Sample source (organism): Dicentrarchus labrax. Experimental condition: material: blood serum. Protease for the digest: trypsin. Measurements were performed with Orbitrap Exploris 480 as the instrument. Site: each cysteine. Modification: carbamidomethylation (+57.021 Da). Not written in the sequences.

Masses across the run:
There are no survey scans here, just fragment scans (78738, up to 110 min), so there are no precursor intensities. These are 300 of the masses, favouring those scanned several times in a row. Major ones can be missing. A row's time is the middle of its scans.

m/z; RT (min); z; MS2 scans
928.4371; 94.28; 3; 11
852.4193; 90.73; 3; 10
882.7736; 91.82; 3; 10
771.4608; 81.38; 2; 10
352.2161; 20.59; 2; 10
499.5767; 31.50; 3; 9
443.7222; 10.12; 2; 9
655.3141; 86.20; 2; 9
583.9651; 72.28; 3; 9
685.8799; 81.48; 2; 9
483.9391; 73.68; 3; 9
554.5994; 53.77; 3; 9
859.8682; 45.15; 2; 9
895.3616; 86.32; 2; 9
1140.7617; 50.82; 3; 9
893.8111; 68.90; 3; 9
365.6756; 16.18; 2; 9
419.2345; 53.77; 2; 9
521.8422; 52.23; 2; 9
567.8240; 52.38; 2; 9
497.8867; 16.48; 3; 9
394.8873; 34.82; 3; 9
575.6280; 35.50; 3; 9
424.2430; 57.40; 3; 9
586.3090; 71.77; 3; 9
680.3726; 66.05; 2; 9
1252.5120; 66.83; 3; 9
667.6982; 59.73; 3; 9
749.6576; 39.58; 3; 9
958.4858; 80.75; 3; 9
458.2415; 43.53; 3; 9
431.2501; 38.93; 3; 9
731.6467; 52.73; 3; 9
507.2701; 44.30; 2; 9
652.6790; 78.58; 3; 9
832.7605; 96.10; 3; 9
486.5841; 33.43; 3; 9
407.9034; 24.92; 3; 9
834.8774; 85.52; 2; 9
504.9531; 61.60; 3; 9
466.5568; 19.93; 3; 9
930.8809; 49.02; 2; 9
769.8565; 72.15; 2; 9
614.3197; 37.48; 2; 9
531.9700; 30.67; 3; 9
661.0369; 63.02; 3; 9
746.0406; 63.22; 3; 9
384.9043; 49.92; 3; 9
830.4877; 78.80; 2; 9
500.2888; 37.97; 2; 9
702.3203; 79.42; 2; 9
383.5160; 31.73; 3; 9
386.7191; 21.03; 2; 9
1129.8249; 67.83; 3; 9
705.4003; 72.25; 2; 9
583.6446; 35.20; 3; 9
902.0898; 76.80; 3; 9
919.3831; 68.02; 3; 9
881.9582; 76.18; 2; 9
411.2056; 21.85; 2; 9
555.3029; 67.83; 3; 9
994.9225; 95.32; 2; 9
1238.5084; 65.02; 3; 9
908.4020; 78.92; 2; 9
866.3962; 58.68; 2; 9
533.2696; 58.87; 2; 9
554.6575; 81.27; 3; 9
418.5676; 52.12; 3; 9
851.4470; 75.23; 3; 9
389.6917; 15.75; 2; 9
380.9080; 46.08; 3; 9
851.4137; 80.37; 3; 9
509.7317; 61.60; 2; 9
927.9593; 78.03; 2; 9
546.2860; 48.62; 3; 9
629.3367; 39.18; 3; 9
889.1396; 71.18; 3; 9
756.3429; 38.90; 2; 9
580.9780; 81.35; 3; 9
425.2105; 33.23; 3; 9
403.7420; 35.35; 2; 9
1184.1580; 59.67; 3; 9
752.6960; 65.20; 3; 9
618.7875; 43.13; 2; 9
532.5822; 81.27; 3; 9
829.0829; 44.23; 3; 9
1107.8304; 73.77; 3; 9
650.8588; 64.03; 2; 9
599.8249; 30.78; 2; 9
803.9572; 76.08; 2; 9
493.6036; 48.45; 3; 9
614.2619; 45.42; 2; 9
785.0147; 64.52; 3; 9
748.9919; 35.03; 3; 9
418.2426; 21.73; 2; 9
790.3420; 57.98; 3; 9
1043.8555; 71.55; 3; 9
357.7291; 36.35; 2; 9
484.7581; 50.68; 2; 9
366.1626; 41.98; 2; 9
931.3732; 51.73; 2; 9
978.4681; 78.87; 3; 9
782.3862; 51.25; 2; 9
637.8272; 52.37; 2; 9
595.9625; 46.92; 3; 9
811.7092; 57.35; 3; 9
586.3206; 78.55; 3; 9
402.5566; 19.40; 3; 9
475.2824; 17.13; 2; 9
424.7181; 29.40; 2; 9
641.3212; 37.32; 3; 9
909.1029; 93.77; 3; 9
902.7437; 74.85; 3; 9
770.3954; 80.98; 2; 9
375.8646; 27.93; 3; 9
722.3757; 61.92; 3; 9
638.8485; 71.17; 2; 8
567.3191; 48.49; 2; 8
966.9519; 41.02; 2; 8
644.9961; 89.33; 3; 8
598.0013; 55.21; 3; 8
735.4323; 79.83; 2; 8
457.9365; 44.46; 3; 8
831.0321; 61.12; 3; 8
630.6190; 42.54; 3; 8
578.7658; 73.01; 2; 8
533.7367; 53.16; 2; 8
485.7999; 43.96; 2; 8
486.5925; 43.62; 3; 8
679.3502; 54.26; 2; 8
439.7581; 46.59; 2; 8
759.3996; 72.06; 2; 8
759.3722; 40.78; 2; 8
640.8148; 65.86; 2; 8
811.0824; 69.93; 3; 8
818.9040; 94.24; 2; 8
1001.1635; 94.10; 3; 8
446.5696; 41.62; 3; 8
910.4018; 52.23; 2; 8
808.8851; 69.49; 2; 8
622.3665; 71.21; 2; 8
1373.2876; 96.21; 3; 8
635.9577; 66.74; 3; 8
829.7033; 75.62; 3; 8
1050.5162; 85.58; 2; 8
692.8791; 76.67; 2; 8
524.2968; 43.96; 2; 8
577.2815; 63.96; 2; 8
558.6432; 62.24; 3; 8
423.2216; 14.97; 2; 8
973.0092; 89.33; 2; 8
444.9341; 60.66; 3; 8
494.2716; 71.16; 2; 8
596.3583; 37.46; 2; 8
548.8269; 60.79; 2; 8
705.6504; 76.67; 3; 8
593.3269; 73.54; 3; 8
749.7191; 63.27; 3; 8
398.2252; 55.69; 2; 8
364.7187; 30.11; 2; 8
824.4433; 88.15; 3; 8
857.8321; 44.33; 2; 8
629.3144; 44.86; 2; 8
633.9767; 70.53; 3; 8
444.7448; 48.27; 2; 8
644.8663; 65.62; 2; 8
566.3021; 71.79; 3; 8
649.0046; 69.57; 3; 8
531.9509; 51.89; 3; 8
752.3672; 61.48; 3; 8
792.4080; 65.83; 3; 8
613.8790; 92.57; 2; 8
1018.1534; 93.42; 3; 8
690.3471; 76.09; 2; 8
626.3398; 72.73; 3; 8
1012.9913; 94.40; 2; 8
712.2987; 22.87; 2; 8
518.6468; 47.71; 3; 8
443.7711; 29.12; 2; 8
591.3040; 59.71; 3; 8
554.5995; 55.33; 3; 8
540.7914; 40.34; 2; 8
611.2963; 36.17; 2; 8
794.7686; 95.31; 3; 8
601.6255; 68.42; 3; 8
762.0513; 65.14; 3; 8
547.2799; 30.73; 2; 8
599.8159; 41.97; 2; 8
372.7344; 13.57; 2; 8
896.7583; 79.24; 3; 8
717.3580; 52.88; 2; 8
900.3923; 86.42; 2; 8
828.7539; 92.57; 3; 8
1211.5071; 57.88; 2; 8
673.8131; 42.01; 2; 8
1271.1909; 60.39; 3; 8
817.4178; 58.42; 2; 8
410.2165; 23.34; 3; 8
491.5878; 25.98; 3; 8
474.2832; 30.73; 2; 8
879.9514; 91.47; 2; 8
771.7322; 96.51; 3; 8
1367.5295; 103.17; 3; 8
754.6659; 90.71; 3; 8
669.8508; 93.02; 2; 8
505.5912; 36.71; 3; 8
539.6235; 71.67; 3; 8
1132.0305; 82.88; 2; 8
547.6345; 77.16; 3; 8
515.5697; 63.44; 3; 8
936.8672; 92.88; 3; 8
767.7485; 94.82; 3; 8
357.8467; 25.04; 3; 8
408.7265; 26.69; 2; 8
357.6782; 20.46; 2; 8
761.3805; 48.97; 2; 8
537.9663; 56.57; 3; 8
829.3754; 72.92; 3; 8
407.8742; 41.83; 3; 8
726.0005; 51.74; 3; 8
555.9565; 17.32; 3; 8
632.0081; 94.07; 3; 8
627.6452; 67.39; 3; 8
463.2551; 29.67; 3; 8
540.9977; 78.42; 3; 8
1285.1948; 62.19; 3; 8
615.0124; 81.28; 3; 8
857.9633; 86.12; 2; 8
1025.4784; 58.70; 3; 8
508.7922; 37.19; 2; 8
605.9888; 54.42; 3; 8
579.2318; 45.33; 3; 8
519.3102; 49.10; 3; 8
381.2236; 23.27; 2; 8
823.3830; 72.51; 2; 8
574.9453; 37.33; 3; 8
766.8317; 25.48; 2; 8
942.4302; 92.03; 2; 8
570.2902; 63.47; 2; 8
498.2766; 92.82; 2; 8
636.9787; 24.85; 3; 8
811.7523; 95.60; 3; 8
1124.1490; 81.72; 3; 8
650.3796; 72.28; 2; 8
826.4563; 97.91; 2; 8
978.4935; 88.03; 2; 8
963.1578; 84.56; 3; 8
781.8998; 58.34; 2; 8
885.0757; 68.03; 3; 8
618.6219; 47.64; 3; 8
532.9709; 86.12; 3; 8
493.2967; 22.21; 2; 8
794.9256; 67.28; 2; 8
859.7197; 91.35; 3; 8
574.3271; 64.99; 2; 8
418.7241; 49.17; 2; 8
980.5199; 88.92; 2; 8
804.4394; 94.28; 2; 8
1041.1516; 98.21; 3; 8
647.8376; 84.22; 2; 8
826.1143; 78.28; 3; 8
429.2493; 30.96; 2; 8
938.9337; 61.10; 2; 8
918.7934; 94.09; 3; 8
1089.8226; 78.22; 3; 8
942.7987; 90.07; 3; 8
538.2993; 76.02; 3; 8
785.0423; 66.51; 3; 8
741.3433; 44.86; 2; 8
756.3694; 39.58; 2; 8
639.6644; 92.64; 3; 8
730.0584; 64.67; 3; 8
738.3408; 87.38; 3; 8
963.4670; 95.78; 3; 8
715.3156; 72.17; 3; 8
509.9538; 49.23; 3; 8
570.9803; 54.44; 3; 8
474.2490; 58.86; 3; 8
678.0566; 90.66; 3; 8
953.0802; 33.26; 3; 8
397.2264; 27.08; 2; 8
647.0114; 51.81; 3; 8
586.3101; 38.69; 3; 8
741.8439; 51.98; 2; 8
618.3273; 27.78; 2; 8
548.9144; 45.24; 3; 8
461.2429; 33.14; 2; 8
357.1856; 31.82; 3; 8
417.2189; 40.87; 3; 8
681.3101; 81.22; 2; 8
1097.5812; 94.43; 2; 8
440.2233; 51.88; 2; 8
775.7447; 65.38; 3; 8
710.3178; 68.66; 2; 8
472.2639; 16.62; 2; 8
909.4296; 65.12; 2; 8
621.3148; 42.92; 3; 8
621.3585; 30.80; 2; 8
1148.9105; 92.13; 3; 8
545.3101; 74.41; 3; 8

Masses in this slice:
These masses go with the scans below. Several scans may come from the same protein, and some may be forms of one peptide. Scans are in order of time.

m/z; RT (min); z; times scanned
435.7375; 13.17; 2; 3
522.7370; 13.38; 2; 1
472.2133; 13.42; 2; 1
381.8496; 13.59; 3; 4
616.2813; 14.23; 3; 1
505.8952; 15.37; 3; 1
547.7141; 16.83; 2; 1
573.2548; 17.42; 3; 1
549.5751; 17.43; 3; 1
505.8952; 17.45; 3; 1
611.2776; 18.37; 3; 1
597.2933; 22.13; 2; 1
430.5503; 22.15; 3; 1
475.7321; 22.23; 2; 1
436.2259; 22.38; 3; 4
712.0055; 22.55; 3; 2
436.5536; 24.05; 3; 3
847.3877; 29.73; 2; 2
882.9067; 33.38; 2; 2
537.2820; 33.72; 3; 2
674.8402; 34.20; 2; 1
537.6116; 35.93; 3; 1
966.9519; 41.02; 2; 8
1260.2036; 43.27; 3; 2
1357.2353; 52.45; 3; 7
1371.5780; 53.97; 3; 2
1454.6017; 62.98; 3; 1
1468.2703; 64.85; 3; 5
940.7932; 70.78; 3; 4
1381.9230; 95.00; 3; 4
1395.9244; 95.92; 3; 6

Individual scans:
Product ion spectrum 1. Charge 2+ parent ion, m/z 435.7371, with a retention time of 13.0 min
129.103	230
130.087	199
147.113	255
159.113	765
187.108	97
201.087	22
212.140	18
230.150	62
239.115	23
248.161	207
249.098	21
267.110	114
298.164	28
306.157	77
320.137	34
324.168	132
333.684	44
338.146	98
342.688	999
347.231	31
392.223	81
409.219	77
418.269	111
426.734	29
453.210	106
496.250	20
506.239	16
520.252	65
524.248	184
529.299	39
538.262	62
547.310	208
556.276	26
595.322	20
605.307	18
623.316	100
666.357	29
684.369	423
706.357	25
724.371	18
Possible sequences: {"SVHEAVTK": 0.99}
From: Cystatin fetuin-A-type domain-containing protein (ahsg1, A0A8P4FWC9)
What each peak is: y1-H2O at 129.103, y1-NH3 at 130.087, y1 at 147.113, a2 at 159.113, b2 at 187.108, internal EA at 201.087, y2-H2O at 230.150, internal HE-CO at 239.115, y2 at 248.161, internal HE-H2O at 249.098, internal HE at 267.110, b3-H2O at 306.157, internal HEA-H2O at 320.137, b3 at 324.168, y6-H2O++ at 333.684, internal HEA at 338.146, y6++ at 342.688, y3 at 347.231, y7++ at 392.223, y4 at 418.269, precursor-H2O++ at 426.734, b4 at 453.210, a5 at 496.250, b5-H2O at 506.239, b5 at 524.248, y5-H2O at 529.299, y5 at 547.310, a6 at 595.322, b6-H2O at 605.307, b6 at 623.316, y6-H2O at 666.357, y6 at 684.369, b7-H2O at 706.357, b7 at 724.371

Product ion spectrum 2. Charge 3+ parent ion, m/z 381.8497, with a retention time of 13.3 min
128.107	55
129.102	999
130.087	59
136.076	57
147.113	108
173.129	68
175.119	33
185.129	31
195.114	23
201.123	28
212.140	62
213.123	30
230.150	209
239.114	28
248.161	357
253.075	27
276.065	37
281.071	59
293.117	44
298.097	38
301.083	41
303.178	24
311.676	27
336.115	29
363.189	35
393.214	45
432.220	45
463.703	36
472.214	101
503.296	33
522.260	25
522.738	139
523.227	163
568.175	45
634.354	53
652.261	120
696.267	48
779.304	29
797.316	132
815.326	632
Possible sequences: {"VTKYECDTK": 0.99}
From: Cystatin fetuin-A-type domain-containing protein (ahsg1, A0A8P4FWC9)
What each peak is: y1-H2O at 129.102, y1-NH3 at 130.087, immonium Y at 136.076, y1 at 147.113, a2 at 173.129, b2 at 201.123, y2-H2O at 230.150, y2 at 248.161, internal CD at 276.065, internal YE at 293.117, y3 at 363.189, internal TKY at 393.214, y7-NH3++ at 463.703, y7++ at 472.214, internal TKYE at 522.260, y8++ at 522.738, internal YECD at 568.175, y5 at 652.261, y6-H2O at 797.316, y6 at 815.326

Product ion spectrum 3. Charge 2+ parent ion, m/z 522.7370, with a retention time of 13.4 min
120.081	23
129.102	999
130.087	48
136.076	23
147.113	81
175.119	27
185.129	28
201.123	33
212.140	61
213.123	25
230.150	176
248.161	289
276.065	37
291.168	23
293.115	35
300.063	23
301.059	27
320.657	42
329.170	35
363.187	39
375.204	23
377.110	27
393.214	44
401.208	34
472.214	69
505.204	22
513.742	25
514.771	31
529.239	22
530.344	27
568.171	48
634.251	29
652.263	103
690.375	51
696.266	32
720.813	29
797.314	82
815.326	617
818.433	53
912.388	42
Against scan 2, the neutral mass is about 99.07 Da lighter. The peaks in common include scan 2's y1, y2, y3, y5, y6 and y7++.
Possible sequences: {"TKYECDTK": 0.99}
From: Cystatin fetuin-A-type domain-containing protein (ahsg1, A0A8P4FWC9)
What each peak is: y1-H2O at 129.102, y1-NH3 at 130.087, immonium Y at 136.076, y1 at 147.113, b2-H2O at 212.140, b2-NH3 at 213.123, b2 at 230.150, y2 at 248.161, internal CD at 276.065, internal YE at 293.115, y3 at 363.187, b3-H2O at 375.204, internal CDT at 377.110, b3 at 393.214, y7++ at 472.214, y4-H2O at 505.204, internal YECD at 568.171, y5-H2O at 634.251, y5 at 652.263, b6 at 797.314, y6 at 815.326

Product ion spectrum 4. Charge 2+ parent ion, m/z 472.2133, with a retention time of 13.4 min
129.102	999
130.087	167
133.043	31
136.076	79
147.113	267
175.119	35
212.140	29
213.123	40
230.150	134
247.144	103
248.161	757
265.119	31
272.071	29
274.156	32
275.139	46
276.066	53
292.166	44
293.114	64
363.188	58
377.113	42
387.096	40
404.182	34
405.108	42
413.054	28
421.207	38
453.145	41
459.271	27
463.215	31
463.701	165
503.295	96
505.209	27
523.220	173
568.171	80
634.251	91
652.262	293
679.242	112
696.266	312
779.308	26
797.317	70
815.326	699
Relative to scan 3, the neutral mass is about 101.05 Da lighter. Shared peaks include scan 3's y1, y2, y3, y5 and y6. Shifted by that mass: scan 3's b3 to 292.166 (b2 here), b6 to 696.266 (b5 here).
Possible sequences: {"KYECDTK": 0.99}
From: Cystatin fetuin-A-type domain-containing protein (ahsg1, A0A8P4FWC9)
What each peak is: y1-H2O at 129.102, y1-NH3 at 130.087, immonium C(cam) at 133.043, immonium Y at 136.076, y1 at 147.113, y2-H2O at 230.150, y2 at 248.161, internal YE-CO at 265.119, b2-H2O at 274.156, b2-NH3 at 275.139, internal CD at 276.066, b2 at 292.166, internal YE at 293.114, y3 at 363.188, internal CDT at 377.113, internal ECD-H2O at 387.096, b3-NH3 at 404.182, internal ECD at 405.108, b3 at 421.207, internal YEC at 453.145, precursor-NH3++ at 463.701, y4-H2O at 505.209, y4 at 523.220, internal YECD at 568.171, y5-H2O at 634.251, y5 at 652.262, b5-NH3 at 679.242, b5 at 696.266, b6-H2O at 779.308, b6 at 797.317, y6 at 815.326

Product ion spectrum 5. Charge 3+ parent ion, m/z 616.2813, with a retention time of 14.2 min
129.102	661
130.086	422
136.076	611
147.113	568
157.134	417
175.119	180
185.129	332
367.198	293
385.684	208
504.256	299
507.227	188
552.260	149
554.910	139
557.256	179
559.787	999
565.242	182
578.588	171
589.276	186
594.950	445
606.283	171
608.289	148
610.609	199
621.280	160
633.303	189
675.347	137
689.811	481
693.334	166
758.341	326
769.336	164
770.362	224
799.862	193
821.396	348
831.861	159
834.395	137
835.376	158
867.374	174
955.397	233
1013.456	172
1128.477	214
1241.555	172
Possible sequences: {"LAM(ox)HHIDENHEHGYK": 0.99}
From: Cystatin fetuin-A-type domain-containing protein (ahsg1, A0A8P4FWC9)
What each peak is: y1-H2O at 129.102, y1-NH3 at 130.086, immonium Y at 136.076, y1 at 147.113, a2 at 157.134, b2 at 185.129, y3 at 367.198, y6++ at 385.684, y4 at 504.256, y8++ at 507.227, y13+++ at 554.910, y14+++ at 578.588, precursor-CH4SO+++ at 594.950, b5 at 606.283, precursor-NH3+++ at 610.609, y10++ at 621.280, y5 at 633.303, y11++ at 689.811, y12++ at 758.341, b13++ at 769.336, y6 at 770.362, y13-CH4SO++ at 799.862, y13++ at 831.861, b7 at 834.395, y14-CH4SO++ at 835.376, y14++ at 867.374, y8 at 1013.456, y9 at 1128.477, y10 at 1241.555

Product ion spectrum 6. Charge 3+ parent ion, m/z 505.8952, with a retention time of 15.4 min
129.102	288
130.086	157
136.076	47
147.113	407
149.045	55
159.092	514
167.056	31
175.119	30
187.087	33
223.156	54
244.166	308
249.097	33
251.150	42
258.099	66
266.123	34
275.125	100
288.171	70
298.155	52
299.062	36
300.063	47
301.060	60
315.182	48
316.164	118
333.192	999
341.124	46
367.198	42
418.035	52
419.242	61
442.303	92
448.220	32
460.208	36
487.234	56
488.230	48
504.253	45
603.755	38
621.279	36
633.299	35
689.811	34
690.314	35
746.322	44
Compared with scan 5, the neutral mass is about 331.16 Da lighter. Recurring here: scan 5's y1, y3, y4, y5, y10++ and y11++. Shifted by that mass, divided by the ion's charge: scan 5's b5 to 275.125 (b2 here), b13++ to 603.755 (b10++ here).
Possible sequences: {"HHIDENHEHGYK": 0.99}
From: Cystatin fetuin-A-type domain-containing protein (ahsg1, A0A8P4FWC9)
What each peak is: y1-H2O at 129.102, y1-NH3 at 130.086, immonium Y at 136.076, y1 at 147.113, b2 at 275.125, y3 at 367.198, y11+++ at 460.208, y4-NH3 at 487.234, y4 at 504.253, b10++ at 603.755, y10++ at 621.279, y5 at 633.299, y11++ at 689.811, y11++ iso1 at 690.314, b6 at 746.322

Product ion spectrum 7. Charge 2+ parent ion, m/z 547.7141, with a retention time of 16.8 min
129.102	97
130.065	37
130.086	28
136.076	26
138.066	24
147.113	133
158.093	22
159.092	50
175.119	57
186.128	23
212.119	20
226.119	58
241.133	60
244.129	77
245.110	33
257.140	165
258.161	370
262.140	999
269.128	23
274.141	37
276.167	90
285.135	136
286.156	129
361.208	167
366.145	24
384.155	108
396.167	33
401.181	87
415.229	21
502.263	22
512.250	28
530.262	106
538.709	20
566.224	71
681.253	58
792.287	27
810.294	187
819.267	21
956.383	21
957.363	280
Possible sequences: unidentified

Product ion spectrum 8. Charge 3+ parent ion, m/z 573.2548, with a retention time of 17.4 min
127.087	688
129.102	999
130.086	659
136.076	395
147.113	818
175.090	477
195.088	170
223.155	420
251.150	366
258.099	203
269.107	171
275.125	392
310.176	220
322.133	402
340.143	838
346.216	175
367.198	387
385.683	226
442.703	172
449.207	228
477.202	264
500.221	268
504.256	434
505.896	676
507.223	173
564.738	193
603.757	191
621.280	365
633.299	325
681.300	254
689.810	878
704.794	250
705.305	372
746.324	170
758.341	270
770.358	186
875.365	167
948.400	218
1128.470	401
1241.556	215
Relative to scan 6, the neutral mass is about 202.08 Da heavier. The peaks in common include scan 6's y1, y3, y4, y5, y10++ and y11++. Shifted by that mass, divided by the ion's charge: scan 6's b2 to 477.202 (b4 here), b6 to 948.400 (b8 here), b10++ to 704.794 (b12++ here).
Possible sequences: {"AMHHIDENHEHGYK": 0.99}
From: Cystatin fetuin-A-type domain-containing protein (ahsg1, A0A8P4FWC9)
What each peak is: y1-H2O at 129.102, y1-NH3 at 130.086, immonium Y at 136.076, y1 at 147.113, a2 at 175.090, internal HG at 195.088, internal HI-CO at 223.155, internal HI at 251.150, internal MH at 269.107, internal HH at 275.125, y2 at 310.176, b3-H2O at 322.133, b3 at 340.143, y3 at 367.198, y6++ at 385.683, y7++ at 442.703, a4 at 449.207, b4 at 477.202, y4 at 504.256, y12+++ at 505.896, y8++ at 507.223, y9++ at 564.738, y10++ at 621.280, y5 at 633.299, y11-NH3++ at 681.300, y11++ at 689.810, b12++ at 704.794, y12++ at 758.341, y6 at 770.358, b8 at 948.400, y9 at 1128.470, y10 at 1241.556

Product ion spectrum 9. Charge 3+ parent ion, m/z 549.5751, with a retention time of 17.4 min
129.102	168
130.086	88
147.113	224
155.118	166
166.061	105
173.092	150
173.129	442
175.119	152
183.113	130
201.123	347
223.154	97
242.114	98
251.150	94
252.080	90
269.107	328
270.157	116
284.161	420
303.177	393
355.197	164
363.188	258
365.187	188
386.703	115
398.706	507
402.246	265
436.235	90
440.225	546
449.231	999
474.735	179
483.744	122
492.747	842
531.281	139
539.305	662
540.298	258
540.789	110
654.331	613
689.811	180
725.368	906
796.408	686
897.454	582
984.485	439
Relative to scan 8, the neutral mass is about 71.04 Da lighter. Shared peaks include that scan's y1 and y11++. Moved by the same mass: scan 8's b3 to 269.107 (b2 here).
Possible sequences: {"MHHIDENHEHGYK": 0.55, "something else": 0.45}
From: Cystatin fetuin-A-type domain-containing protein (ahsg1, A0A8P4FWC9), if the peptide is right
What each peak is: y1-H2O at 129.102, y1-NH3 at 130.086, y1 at 147.113, b2 at 269.107, y11++ at 689.811

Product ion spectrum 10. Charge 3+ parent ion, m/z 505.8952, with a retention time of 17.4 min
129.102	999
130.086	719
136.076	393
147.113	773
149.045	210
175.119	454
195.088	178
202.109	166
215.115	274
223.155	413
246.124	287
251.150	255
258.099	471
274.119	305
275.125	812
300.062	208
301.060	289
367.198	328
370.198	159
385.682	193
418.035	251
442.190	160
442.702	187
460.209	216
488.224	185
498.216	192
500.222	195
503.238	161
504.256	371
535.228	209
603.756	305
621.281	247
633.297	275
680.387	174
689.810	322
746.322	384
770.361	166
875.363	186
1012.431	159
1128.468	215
Same precursor as scan 6, but 2 min later. Recurring here: scan 6's b10++, y1, y3, y4, y5, y10++, y11++ and y11+++.
Possible sequences: {"HHIDENHEHGYK": 0.99}
From: Cystatin fetuin-A-type domain-containing protein (ahsg1, A0A8P4FWC9)
What each peak is: y1-H2O at 129.102, y1-NH3 at 130.086, immonium Y at 136.076, y1 at 147.113, internal HG at 195.088, internal HI-CO at 223.155, internal HI at 251.150, b2 at 275.125, y3 at 367.198, b3-H2O at 370.198, y6++ at 385.682, b7++ at 442.190, y7++ at 442.702, y11+++ at 460.209, y8-H2O++ at 498.216, precursor-NH3+++ at 500.222, b4 at 503.238, y4 at 504.256, b10++ at 603.756, y10++ at 621.281, y5 at 633.297, y11++ at 689.810, b6 at 746.322, y6 at 770.361, b8 at 1012.431, y9 at 1128.468

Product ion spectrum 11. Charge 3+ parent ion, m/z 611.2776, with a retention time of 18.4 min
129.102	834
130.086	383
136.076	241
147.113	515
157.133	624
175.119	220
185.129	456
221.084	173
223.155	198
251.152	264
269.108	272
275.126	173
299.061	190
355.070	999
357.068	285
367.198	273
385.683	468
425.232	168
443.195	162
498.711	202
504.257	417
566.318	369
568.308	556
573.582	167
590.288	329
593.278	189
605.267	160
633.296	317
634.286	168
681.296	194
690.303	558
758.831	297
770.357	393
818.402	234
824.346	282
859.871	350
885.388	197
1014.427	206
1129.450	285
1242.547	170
Against scan 5, this peptide measures about 15.01 Da lighter. The peaks in common include that scan's b2, y1, y3, y4, y5, y6 and y6++. Shifted by that mass, divided by the ion's charge: scan 5's y13++ to 824.346, y14++ to 859.871, y14+++ to 573.582.
Possible sequences: {"LAMHHIDEN(deam)HEHGYK": 0.99}
From: Cystatin fetuin-A-type domain-containing protein (ahsg1, A0A8P4FWC9)
What each peak is: y1-H2O at 129.102, y1-NH3 at 130.086, immonium Y at 136.076, y1 at 147.113, a2 at 157.133, b2 at 185.129, internal HI-CO at 223.155, internal HI at 251.152, internal MH at 269.108, internal HH at 275.126, y3 at 367.198, y6++ at 385.683, y7++ at 443.195, y8-H2O++ at 498.711, y4 at 504.257, y14+++ at 573.582, b5 at 590.288, precursor-H2O+++ at 605.267, y5 at 633.296, y11-H2O++ at 681.296, y11++ at 690.303, y12++ at 758.831, y6 at 770.357, b7 at 818.402, y13++ at 824.346, y14++ at 859.871, y7 at 885.388, y8 at 1014.427, y9 at 1129.450, y10 at 1242.547

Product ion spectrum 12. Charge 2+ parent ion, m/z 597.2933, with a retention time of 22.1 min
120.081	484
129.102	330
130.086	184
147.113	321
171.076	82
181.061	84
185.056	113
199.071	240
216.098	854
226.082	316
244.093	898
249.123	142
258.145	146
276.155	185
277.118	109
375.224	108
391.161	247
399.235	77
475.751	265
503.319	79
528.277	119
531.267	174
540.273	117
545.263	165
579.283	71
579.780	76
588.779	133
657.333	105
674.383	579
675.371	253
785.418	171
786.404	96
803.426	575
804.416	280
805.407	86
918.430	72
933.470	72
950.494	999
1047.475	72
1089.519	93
Possible sequences: {"NEFEGNKVEK": 0.99}
From: Cystatin fetuin-A-type domain-containing protein (ahsg1, A0A8P4FWC9)
What each peak is: immonium F at 120.081, y1-H2O at 129.102, y1-NH3 at 130.086, y1 at 147.113, a2 at 216.098, b2-H2O at 226.082, b2 at 244.093, internal EF-CO at 249.123, y2-H2O at 258.145, y2 at 276.155, internal EF at 277.118, y3 at 375.224, b3 at 391.161, internal GNKV at 399.235, y8++ at 475.751, y4 at 503.319, y9-H2O++ at 531.267, y9++ at 540.273, precursor-NH3++ at 588.779, y6 at 674.383, y7-H2O at 785.418, y7-NH3 at 786.404, y7 at 803.426, b8 at 918.430, y8-NH3 at 933.470, y8 at 950.494, b9 at 1047.475

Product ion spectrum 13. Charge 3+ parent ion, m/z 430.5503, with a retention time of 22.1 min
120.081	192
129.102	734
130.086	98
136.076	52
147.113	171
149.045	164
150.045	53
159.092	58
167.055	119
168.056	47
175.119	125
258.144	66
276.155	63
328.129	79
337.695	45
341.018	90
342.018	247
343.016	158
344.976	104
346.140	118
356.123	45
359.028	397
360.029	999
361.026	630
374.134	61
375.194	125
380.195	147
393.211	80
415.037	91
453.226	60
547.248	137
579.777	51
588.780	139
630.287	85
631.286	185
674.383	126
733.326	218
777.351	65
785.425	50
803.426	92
Against scan 12, the neutral mass is about 96.06 Da heavier. The peaks in common include scan 12's y1, y2, y6 and y7.
Possible sequences: {"LN(-nh3)EFEGNKVEK": 0.70, "something else": 0.30}
From: Cystatin fetuin-A-type domain-containing protein (ahsg1, A0A8P4FWC9), if the peptide is right
What each peak is: immonium F at 120.081, y1-H2O at 129.102, y1-NH3 at 130.086, y1 at 147.113, y2-H2O at 258.144, y2 at 276.155, y6++ at 337.695, y7-H2O++ at 393.211, y10-H2O++ at 579.777, y10++ at 588.780, y6 at 674.383, y7 at 803.426

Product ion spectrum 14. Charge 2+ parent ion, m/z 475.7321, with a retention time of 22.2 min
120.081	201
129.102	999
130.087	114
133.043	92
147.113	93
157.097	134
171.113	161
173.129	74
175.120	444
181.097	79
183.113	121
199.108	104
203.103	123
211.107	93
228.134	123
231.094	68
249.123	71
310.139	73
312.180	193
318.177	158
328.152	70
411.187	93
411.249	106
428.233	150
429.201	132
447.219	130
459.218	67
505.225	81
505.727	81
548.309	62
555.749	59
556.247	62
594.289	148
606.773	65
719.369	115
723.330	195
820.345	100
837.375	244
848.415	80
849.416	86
Possible sequences: {"LNEFEGNK": 0.99}
From: Cystatin fetuin-A-type domain-containing protein (ahsg1, A0A8P4FWC9)
What each peak is: immonium F at 120.081, y1-H2O at 129.102, y1-NH3 at 130.087, y1 at 147.113, b2-NH3 at 211.107, b2 at 228.134, y3 at 318.177, y4 at 447.219, y5 at 594.289, y6 at 723.330, y7-NH3 at 820.345, y7 at 837.375

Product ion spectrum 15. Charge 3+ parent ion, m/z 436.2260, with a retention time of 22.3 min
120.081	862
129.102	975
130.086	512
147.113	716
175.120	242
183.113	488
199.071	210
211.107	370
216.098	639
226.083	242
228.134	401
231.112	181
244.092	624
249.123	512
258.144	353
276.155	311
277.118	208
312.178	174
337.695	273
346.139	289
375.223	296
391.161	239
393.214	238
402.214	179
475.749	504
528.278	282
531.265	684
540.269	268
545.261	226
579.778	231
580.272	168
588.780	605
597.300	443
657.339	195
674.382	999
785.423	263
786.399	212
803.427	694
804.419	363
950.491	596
Compared with scan 12, the neutral mass is about 113.08 Da heavier. Recurring here: scan 12's y1, y2, y3, y6, y7, y8, y8++ and y9++.
Possible sequences: {"LNEFEGNKVEK": 0.99}
From: Cystatin fetuin-A-type domain-containing protein (ahsg1, A0A8P4FWC9)
What each peak is: immonium F at 120.081, y1-H2O at 129.102, y1-NH3 at 130.086, y1 at 147.113, b2-NH3 at 211.107, internal NE-CO at 216.098, internal NE-H2O at 226.083, b2 at 228.134, internal NE at 244.092, internal EF-CO at 249.123, y2-H2O at 258.144, y2 at 276.155, internal EF at 277.118, y6++ at 337.695, y3 at 375.223, internal NEF at 391.161, y7-H2O++ at 393.214, y7++ at 402.214, y8++ at 475.749, y9-H2O++ at 531.265, y9++ at 540.269, y10-NH3++ at 588.780, y10++ at 597.300, y6 at 674.382, y7-H2O at 785.423, y7-NH3 at 786.399, y7 at 803.427, y8 at 950.491

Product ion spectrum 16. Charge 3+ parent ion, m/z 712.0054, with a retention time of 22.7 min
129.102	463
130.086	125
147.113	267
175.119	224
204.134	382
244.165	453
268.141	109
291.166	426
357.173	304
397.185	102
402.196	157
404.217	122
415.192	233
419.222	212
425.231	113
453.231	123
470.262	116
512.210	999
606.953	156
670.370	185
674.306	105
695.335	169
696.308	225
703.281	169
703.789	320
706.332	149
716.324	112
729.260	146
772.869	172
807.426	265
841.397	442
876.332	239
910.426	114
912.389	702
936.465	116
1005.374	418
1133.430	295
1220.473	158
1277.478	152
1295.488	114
Possible sequences: {"LAMHHIDENHEHGYKFR": 0.90}
From: Cystatin fetuin-A-type domain-containing protein (ahsg1, A0A8P4FWC9)
What each peak is: y1 at 175.119, y6++ at 404.217, a4 at 425.231, b4 at 453.231, y14+++ at 606.953, y5 at 670.370, precursor-NH3+++ at 706.332, y11++ at 716.324, y12++ at 772.869, y6 at 807.426, y13++ at 841.397, y7 at 936.465

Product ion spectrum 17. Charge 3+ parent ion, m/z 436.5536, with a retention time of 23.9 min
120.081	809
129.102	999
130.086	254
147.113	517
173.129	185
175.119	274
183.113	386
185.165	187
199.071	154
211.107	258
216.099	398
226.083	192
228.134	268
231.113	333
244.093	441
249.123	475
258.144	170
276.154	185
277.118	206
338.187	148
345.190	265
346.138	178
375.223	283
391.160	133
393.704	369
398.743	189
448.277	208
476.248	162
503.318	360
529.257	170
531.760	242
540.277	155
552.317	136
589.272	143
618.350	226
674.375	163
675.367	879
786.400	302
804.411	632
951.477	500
Against scan 15, the neutral mass is about 0.98 Da heavier. Shared peaks include scan 15's b2, y1, y2 and y3. Moved by the same mass, divided by the ion's charge: scan 15's y6 to 675.367, y6++ to 338.187, y7 to 804.411, y8 to 951.477, y8++ to 476.248.
Possible sequences: {"LNEFEGN(deam)KVEK": 0.99}
From: Cystatin fetuin-A-type domain-containing protein (ahsg1, A0A8P4FWC9)
What each peak is: immonium F at 120.081, y1-H2O at 129.102, y1-NH3 at 130.086, y1 at 147.113, b2-NH3 at 211.107, internal NE-CO at 216.099, internal NE-H2O at 226.083, b2 at 228.134, internal NE at 244.093, internal EF-CO at 249.123, y2-H2O at 258.144, y2 at 276.154, internal EF at 277.118, y6++ at 338.187, y3 at 375.223, internal NEF at 391.160, y7-H2O++ at 393.704, y8++ at 476.248, y4 at 503.318, y9-H2O++ at 531.760, y10-NH3++ at 589.272, y5 at 618.350, y6 at 675.367, y7-H2O at 786.400, y7 at 804.411, y8 at 951.477

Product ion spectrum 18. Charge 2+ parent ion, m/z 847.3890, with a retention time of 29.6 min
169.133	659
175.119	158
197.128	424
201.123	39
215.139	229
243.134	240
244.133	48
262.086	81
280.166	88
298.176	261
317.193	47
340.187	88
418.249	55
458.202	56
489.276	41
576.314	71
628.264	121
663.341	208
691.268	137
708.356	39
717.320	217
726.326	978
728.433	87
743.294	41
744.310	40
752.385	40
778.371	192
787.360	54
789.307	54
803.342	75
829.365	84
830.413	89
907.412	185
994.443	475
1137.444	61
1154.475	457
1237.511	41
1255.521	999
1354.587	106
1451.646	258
Possible sequences: {"LEPVTCSEDSSATAAR": 0.99}
From: Cystatin fetuin-A-type domain-containing protein (ahsg1, A0A8P4FWC9)
What each peak is: internal PV-CO at 169.133, y1 at 175.119, internal PV at 197.128, internal VT at 201.123, a2 at 215.139, b2 at 243.134, internal TC at 262.086, internal PVT-H2O at 280.166, internal PVT at 298.176, y3 at 317.193, b3 at 340.187, y5 at 489.276, y6 at 576.314, y12++ at 628.264, y7 at 663.341, y14-H2O++ at 717.320, y14++ at 726.326, y8 at 778.371, b7 at 787.360, y9 at 907.412, y10 at 994.443, y11-NH3 at 1137.444, y11 at 1154.475, y12-H2O at 1237.511, y12 at 1255.521, y13 at 1354.587, y14 at 1451.646

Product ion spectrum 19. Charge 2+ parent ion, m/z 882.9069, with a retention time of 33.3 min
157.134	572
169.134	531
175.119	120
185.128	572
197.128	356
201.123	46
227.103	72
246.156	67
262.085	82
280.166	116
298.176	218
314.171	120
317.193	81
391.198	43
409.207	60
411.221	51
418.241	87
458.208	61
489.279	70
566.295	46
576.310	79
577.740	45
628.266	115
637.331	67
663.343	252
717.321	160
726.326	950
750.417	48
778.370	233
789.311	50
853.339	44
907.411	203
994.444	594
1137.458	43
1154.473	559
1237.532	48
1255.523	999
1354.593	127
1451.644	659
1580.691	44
Compared with scan 18, the neutral mass is about 71.04 Da heavier. Recurring here: scan 18's y9, y10, y11, y12, y12++, y13, y14 and y14++. Moved by the same mass: that scan's b2 to 314.171 (b3 here), b3 to 411.221 (b4 here).
Possible sequences: {"ALEPVTCSEDSSATAAR": 0.99}
From: Cystatin fetuin-A-type domain-containing protein (ahsg1, A0A8P4FWC9)
What each peak is: a2 at 157.134, internal PV-CO at 169.134, y1 at 175.119, b2 at 185.128, internal PV at 197.128, internal VT at 201.123, internal EP at 227.103, y2 at 246.156, internal TC at 262.085, internal PVT-H2O at 280.166, internal PVT at 298.176, b3 at 314.171, y3 at 317.193, b4 at 411.221, y4 at 418.241, internal PVTC at 458.208, y5 at 489.279, y6 at 576.310, y11++ at 577.740, y12++ at 628.266, y7 at 663.343, y14-H2O++ at 717.321, y14++ at 726.326, y8 at 778.370, y9 at 907.411, y10 at 994.444, y11-NH3 at 1137.458, y11 at 1154.473, y12 at 1255.523, y13 at 1354.593, y14 at 1451.644, y15 at 1580.691

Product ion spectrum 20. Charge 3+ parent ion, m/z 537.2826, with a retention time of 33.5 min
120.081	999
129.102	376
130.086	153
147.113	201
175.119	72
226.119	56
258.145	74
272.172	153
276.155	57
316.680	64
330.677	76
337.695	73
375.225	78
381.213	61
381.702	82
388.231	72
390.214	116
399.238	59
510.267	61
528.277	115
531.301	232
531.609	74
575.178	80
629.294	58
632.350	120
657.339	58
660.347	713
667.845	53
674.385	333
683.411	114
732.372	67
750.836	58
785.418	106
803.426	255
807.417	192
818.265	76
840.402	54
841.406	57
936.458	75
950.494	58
Relative to scan 15, this peptide measures about 303.17 Da heavier. Recurring here: scan 15's y1, y2, y3, y6, y6++, y7 and y8. Moved by the same mass: scan 15's b2 to 531.301 (b4 here).
Possible sequences: {"FRLNEFEGNKVEK": 0.99}
From: Cystatin fetuin-A-type domain-containing protein (ahsg1, A0A8P4FWC9)
What each peak is: immonium F at 120.081, y1-H2O at 129.102, y1-NH3 at 130.086, y1 at 147.113, y2-H2O at 258.145, y2 at 276.155, b5++ at 330.677, y6++ at 337.695, y3 at 375.225, internal GNKV at 399.238, b4 at 531.301, precursor-NH3+++ at 531.609, a5 at 632.350, b5 at 660.347, b11++ at 667.845, y6 at 674.385, b12++ at 732.372, y7-H2O at 785.418, y7 at 803.426, b6 at 807.417, b7 at 936.458, y8 at 950.494

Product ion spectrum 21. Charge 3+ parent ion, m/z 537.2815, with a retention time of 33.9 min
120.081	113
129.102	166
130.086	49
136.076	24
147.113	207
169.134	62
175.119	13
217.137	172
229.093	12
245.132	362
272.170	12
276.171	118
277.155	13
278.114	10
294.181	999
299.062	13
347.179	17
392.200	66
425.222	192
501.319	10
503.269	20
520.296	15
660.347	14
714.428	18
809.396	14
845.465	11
Possible sequences: {"FRLNEFEGNKVEK": 0.60, "something else": 0.40}
From: Cystatin fetuin-A-type domain-containing protein (ahsg1, A0A8P4FWC9), if the peptide is right
What each peak is: immonium F at 120.081, y1-H2O at 129.102, y1-NH3 at 130.086, y1 at 147.113, b5 at 660.347

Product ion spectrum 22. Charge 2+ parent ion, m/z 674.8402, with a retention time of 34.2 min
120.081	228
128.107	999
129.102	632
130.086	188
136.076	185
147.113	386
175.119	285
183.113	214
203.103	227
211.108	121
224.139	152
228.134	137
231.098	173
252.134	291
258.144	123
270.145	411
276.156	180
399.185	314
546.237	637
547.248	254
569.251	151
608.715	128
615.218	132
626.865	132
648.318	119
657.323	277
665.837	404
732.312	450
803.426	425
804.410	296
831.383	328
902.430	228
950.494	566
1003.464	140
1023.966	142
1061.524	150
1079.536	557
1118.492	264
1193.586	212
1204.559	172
Compared with scan 15, the neutral mass is about 42.01 Da heavier. Shared peaks include that scan's y1, y2, y7 and y8. Shifted by that mass: scan 15's b2 to 270.145.
Possible sequences: {"(ac)-LNEFEGNKVEK": 0.80, "something else": 0.20}
From: Cystatin fetuin-A-type domain-containing protein (ahsg1, A0A8P4FWC9), if the peptide is right
What each peak is: immonium F at 120.081, a1 at 128.107, y1-H2O at 129.102, y1-NH3 at 130.086, y1 at 147.113, b2-H2O at 252.134, y2-H2O at 258.144, b2 at 270.145, y2 at 276.156, b3 at 399.185, precursor-H2O++ at 665.837, y7 at 803.426, y8 at 950.494, y9-H2O at 1061.524, y9 at 1079.536, y10 at 1193.586

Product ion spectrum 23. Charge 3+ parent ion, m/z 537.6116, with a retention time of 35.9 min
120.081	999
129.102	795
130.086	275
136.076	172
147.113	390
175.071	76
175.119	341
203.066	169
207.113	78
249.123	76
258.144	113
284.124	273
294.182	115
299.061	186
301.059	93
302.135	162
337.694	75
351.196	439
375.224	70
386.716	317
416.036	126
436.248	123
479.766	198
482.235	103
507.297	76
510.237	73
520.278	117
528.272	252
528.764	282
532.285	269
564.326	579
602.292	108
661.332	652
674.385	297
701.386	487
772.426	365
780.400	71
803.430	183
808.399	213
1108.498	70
Relative to scan 20, this peptide measures about 0.99 Da heavier. The peaks in common include scan 20's y1, y3, y6, y6++ and y7. Moved by the same mass: that scan's b4 to 532.285, b5 to 661.332, b6 to 808.399.
Possible sequences: {"FRLN(deam)EFEGNKVEK": 0.95}
From: Cystatin fetuin-A-type domain-containing protein (ahsg1, A0A8P4FWC9)
What each peak is: immonium F at 120.081, y1-H2O at 129.102, y1-NH3 at 130.086, y1 at 147.113, y2-H2O at 258.144, y6++ at 337.694, y3 at 375.224, b4 at 532.285, b5 at 661.332, y6 at 674.385, a6 at 780.400, y7 at 803.430, b6 at 808.399, b9 at 1108.498

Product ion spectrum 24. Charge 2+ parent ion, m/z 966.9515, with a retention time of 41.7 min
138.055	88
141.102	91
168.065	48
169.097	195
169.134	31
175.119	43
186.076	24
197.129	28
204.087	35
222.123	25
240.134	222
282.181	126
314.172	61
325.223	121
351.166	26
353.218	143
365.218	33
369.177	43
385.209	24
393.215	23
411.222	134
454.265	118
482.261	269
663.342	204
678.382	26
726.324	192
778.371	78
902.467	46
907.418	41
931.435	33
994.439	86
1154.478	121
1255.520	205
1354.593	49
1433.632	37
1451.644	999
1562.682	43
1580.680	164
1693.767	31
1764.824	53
Compared with scan 19, the neutral mass is about 168.09 Da heavier. Shared peaks include scan 19's y9, y10, y11, y12, y13, y14, y14++ and y15. Shifted by that mass: scan 19's b2 to 353.218 (b4 here), b3 to 482.261 (b5 here).
Possible sequences: {"APALEPVTCSEDSSATAAR": 0.99}
From: Cystatin fetuin-A-type domain-containing protein (ahsg1, A0A8P4FWC9)
What each peak is: a2 at 141.102, b2 at 169.097, internal PV-CO at 169.134, y1 at 175.119, internal PV at 197.129, b3-H2O at 222.123, b3 at 240.134, internal PAL at 282.181, internal ALE at 314.172, a4 at 325.223, b4 at 353.218, internal PALE at 411.222, a5 at 454.265, b5 at 482.261, y7 at 663.342, b7 at 678.382, y14++ at 726.324, y8 at 778.371, y9 at 907.418, y18++ at 931.435, y10 at 994.439, y11 at 1154.478, y12 at 1255.520, y13 at 1354.593, y14-H2O at 1433.632, y14 at 1451.644, y15-H2O at 1562.682, y15 at 1580.680, y16 at 1693.767, y17 at 1764.824

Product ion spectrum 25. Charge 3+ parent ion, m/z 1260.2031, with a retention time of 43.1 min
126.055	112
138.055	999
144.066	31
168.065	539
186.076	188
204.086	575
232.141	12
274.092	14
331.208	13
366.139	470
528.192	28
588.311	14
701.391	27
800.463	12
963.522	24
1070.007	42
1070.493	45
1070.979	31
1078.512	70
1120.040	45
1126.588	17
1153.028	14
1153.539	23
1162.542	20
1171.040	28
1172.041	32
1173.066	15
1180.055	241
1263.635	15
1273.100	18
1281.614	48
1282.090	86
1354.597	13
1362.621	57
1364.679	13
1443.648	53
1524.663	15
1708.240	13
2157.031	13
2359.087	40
Possible sequences: {"FNQN(HexNAc4Hex5)SSNTHYYVLQEVGR": 0.90}
From: Cystatin fetuin-A-type domain-containing protein (ahsg1, A0A8P4FWC9)
What each peak is: HexNAc fragment at 138.055, HexNAc fragment at 144.066, HexNAc-2H2O at 168.065, HexNAc-H2O at 186.076, HexNAc at 204.086, y2 at 232.141, y3 at 331.208, HexHexNAc at 366.139, Hex2HexNAc at 528.192, y5 at 588.311, y6 at 701.391, y7 at 800.463, y8 at 963.522, Y0++ at 1078.512, y9 at 1126.588, Y1++ at 1180.055, y10 at 1263.635, Y3++ at 1362.621, y11 at 1364.679, Y4++ at 1443.648, Y5++ at 1524.663, Y1 at 2359.087

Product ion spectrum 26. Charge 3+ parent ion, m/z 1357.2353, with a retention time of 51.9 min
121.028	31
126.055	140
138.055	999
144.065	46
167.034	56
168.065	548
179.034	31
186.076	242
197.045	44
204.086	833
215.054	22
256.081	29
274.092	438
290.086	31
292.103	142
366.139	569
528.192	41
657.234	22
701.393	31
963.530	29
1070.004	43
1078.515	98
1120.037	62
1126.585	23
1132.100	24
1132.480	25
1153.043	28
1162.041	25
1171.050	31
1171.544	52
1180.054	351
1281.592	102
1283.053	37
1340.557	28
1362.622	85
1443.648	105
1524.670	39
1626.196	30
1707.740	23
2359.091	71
Possible sequences: no confident match

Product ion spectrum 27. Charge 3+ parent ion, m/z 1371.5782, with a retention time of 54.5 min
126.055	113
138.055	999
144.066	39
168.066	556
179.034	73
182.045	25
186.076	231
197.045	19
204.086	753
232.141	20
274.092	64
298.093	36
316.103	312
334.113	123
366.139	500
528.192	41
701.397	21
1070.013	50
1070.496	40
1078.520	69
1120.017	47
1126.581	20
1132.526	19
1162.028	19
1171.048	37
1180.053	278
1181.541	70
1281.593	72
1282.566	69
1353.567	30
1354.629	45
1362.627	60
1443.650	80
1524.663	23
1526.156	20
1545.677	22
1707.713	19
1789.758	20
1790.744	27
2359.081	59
Possible sequences: unidentified

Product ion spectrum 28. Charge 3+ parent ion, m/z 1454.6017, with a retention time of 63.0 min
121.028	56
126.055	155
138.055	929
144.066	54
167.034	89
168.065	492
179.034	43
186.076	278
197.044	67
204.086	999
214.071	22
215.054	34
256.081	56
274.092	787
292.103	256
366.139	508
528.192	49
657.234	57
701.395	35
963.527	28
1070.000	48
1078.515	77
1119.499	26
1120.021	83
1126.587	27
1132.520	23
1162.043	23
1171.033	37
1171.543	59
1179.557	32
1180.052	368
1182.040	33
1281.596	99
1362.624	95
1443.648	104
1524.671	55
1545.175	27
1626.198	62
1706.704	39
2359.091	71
Possible sequences: unidentified

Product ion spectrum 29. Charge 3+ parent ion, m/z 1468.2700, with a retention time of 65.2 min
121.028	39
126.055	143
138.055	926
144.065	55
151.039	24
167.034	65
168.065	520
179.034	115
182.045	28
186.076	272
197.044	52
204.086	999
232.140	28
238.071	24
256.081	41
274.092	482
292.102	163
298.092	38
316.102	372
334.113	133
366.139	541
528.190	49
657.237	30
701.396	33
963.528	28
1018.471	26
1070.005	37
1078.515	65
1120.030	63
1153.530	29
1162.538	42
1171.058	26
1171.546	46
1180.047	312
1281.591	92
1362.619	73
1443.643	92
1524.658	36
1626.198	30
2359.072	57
Possible sequences: no confident match

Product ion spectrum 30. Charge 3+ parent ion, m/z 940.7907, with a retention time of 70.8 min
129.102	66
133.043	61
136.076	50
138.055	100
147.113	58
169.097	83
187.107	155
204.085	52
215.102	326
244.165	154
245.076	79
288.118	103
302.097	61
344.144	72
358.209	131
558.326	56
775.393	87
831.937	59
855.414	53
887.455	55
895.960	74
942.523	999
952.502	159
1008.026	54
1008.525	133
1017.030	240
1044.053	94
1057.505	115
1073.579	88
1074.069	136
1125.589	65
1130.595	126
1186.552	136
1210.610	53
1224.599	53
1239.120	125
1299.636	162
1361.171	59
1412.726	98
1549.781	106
Possible sequences: {"VDEGCNIELQLHLLETTCHTVNPK": 0.99}
From: Cystatin fetuin-A-type domain-containing protein (ahsg1, A0A8P4FWC9)
What each peak is: y1-H2O at 129.102, immonium C(cam) at 133.043, y1 at 147.113, a2 at 187.107, b2 at 215.102, y2 at 244.165, internal DE at 245.076, internal DEG at 302.097, b3 at 344.144, y3 at 358.209, y5 at 558.326, y13++ at 775.393, y14++ at 831.937, y7 at 855.414, y15-NH3++ at 887.455, y15++ at 895.960, y16++ at 952.502, y17-H2O++ at 1008.026, y17-NH3++ at 1008.525, y17++ at 1017.030, y9 at 1057.505, y18++ at 1073.579, y19++ at 1130.595, y10 at 1186.552, y20++ at 1210.610, y21++ at 1239.120, y11 at 1299.636, y12 at 1412.726, y13 at 1549.781

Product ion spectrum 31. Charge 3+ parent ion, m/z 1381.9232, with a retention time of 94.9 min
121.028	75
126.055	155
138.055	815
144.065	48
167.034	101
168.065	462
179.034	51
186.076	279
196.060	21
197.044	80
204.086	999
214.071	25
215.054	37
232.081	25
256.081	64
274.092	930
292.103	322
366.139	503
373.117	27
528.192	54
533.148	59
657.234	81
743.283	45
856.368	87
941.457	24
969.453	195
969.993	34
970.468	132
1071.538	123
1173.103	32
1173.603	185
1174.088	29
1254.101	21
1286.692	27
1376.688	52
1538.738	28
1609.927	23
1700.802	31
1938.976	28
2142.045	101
Possible sequences: {"CPDCPILIPLN(HexNAc4Hex5NeuAc2)NTNGLK": 0.90}
From: Cystatin fetuin-A-type domain-containing protein (ahsg1, A0A8P4FWC9)
What each peak is: HexNAc fragment at 138.055, HexNAc fragment at 144.065, HexNAc-2H2O at 168.065, HexNAc-H2O at 186.076, HexNAc at 204.086, NeuAc-H2O at 274.092, NeuAc at 292.103, HexHexNAc at 366.139, b3 at 373.117, Hex2HexNAc at 528.192, b4 at 533.148, HexHexNAcNeuAc at 657.234, b6 at 743.283, b7 at 856.368, a8 at 941.457, b8 at 969.453, Y0++ at 969.993, Y1++ at 1071.538, Y3++ at 1254.101, Y0 at 1938.976, Y1 at 2142.045

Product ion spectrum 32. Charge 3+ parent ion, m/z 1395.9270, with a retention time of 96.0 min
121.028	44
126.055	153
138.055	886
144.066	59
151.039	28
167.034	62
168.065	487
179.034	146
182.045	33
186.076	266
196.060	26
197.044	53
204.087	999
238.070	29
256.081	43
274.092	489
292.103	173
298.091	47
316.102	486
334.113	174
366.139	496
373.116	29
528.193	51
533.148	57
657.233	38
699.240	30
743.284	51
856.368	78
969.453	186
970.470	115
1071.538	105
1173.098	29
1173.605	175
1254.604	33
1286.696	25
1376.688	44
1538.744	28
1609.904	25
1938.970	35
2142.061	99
Possible sequences: {"CPDCPILIPLN(HexNAc5Hex4NeuAc2)NTNGLK as its M+1 isotope": 0.90}
From: Cystatin fetuin-A-type domain-containing protein (ahsg1, A0A8P4FWC9)
What each peak is: HexNAc fragment at 138.055, HexNAc fragment at 144.066, HexNAc-2H2O at 168.065, HexNAc-H2O at 186.076, HexNAc at 204.087, NeuAc-H2O at 274.092, NeuAc at 292.103, HexHexNAc at 366.139, b3 at 373.116, Hex2HexNAc at 528.193, b4 at 533.148, HexHexNAcNeuAc at 657.233, b6 at 743.284, b7 at 856.368, b8 at 969.453, Y1++ at 1071.538, Y0 at 1938.970, Y1 at 2142.061

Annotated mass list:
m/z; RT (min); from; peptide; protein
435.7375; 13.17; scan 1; SVHEAVTK; ahsg1
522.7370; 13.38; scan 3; TKYECDTK; ahsg1
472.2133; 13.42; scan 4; KYECDTK; ahsg1
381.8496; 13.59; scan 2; VTKYECDTK; ahsg1
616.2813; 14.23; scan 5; LAM(ox)HHIDENHEHGYK; ahsg1
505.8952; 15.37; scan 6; HHIDENHEHGYK; ahsg1
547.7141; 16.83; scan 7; unknown; -
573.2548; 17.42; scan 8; AMHHIDENHEHGYK; ahsg1
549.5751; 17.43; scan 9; MHHIDENHEHGYK (uncertain); ahsg1, if the peptide is right
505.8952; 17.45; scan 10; HHIDENHEHGYK; ahsg1
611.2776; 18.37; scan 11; LAMHHIDEN(deam)HEHGYK; ahsg1
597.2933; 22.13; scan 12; NEFEGNKVEK; ahsg1
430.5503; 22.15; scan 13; LN(-nh3)EFEGNKVEK (uncertain); ahsg1, if the peptide is right
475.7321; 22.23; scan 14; LNEFEGNK; ahsg1
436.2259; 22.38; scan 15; LNEFEGNKVEK; ahsg1
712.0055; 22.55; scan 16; LAMHHIDENHEHGYKFR; ahsg1
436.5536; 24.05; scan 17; LNEFEGN(deam)KVEK; ahsg1
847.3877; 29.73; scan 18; LEPVTCSEDSSATAAR; ahsg1
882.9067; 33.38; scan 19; ALEPVTCSEDSSATAAR; ahsg1
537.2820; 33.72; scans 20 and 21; FRLNEFEGNKVEK; ahsg1
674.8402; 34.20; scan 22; (ac)-LNEFEGNKVEK (uncertain); ahsg1, if the peptide is right
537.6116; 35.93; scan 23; FRLN(deam)EFEGNKVEK; ahsg1
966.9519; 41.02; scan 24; APALEPVTCSEDSSATAAR; ahsg1
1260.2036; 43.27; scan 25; FNQN(HexNAc4Hex5)SSNTHYYVLQEVGR; ahsg1
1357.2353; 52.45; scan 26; unknown; -
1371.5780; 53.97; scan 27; unknown; -
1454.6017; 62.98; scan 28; unknown; -
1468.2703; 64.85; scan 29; unknown; -
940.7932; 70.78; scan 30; VDEGCNIELQLHLLETTCHTVNPK; ahsg1
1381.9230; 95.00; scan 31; CPDCPILIPLN(HexNAc4Hex5NeuAc2)NTNGLK; ahsg1
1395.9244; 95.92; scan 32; CPDCPILIPLN(HexNAc5Hex4NeuAc2)NTNGLK as its M+1 isotope; ahsg1

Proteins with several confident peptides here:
- Scans 1, 2, 3, 4, 5, 6, 8, 10, 11, 12, 14, 15, 16, 17, 18, 19, 20, 23, 24, 25, 30, 31 and 32: 18 peptides of Cystatin fetuin-A-type domain-containing protein (ahsg1, A0A8P4FWC9). These scans cover residues 20-90, 122-130 and 138-180 of its 391 residues. Scans 9, 13, 21 and 22 may belong here too.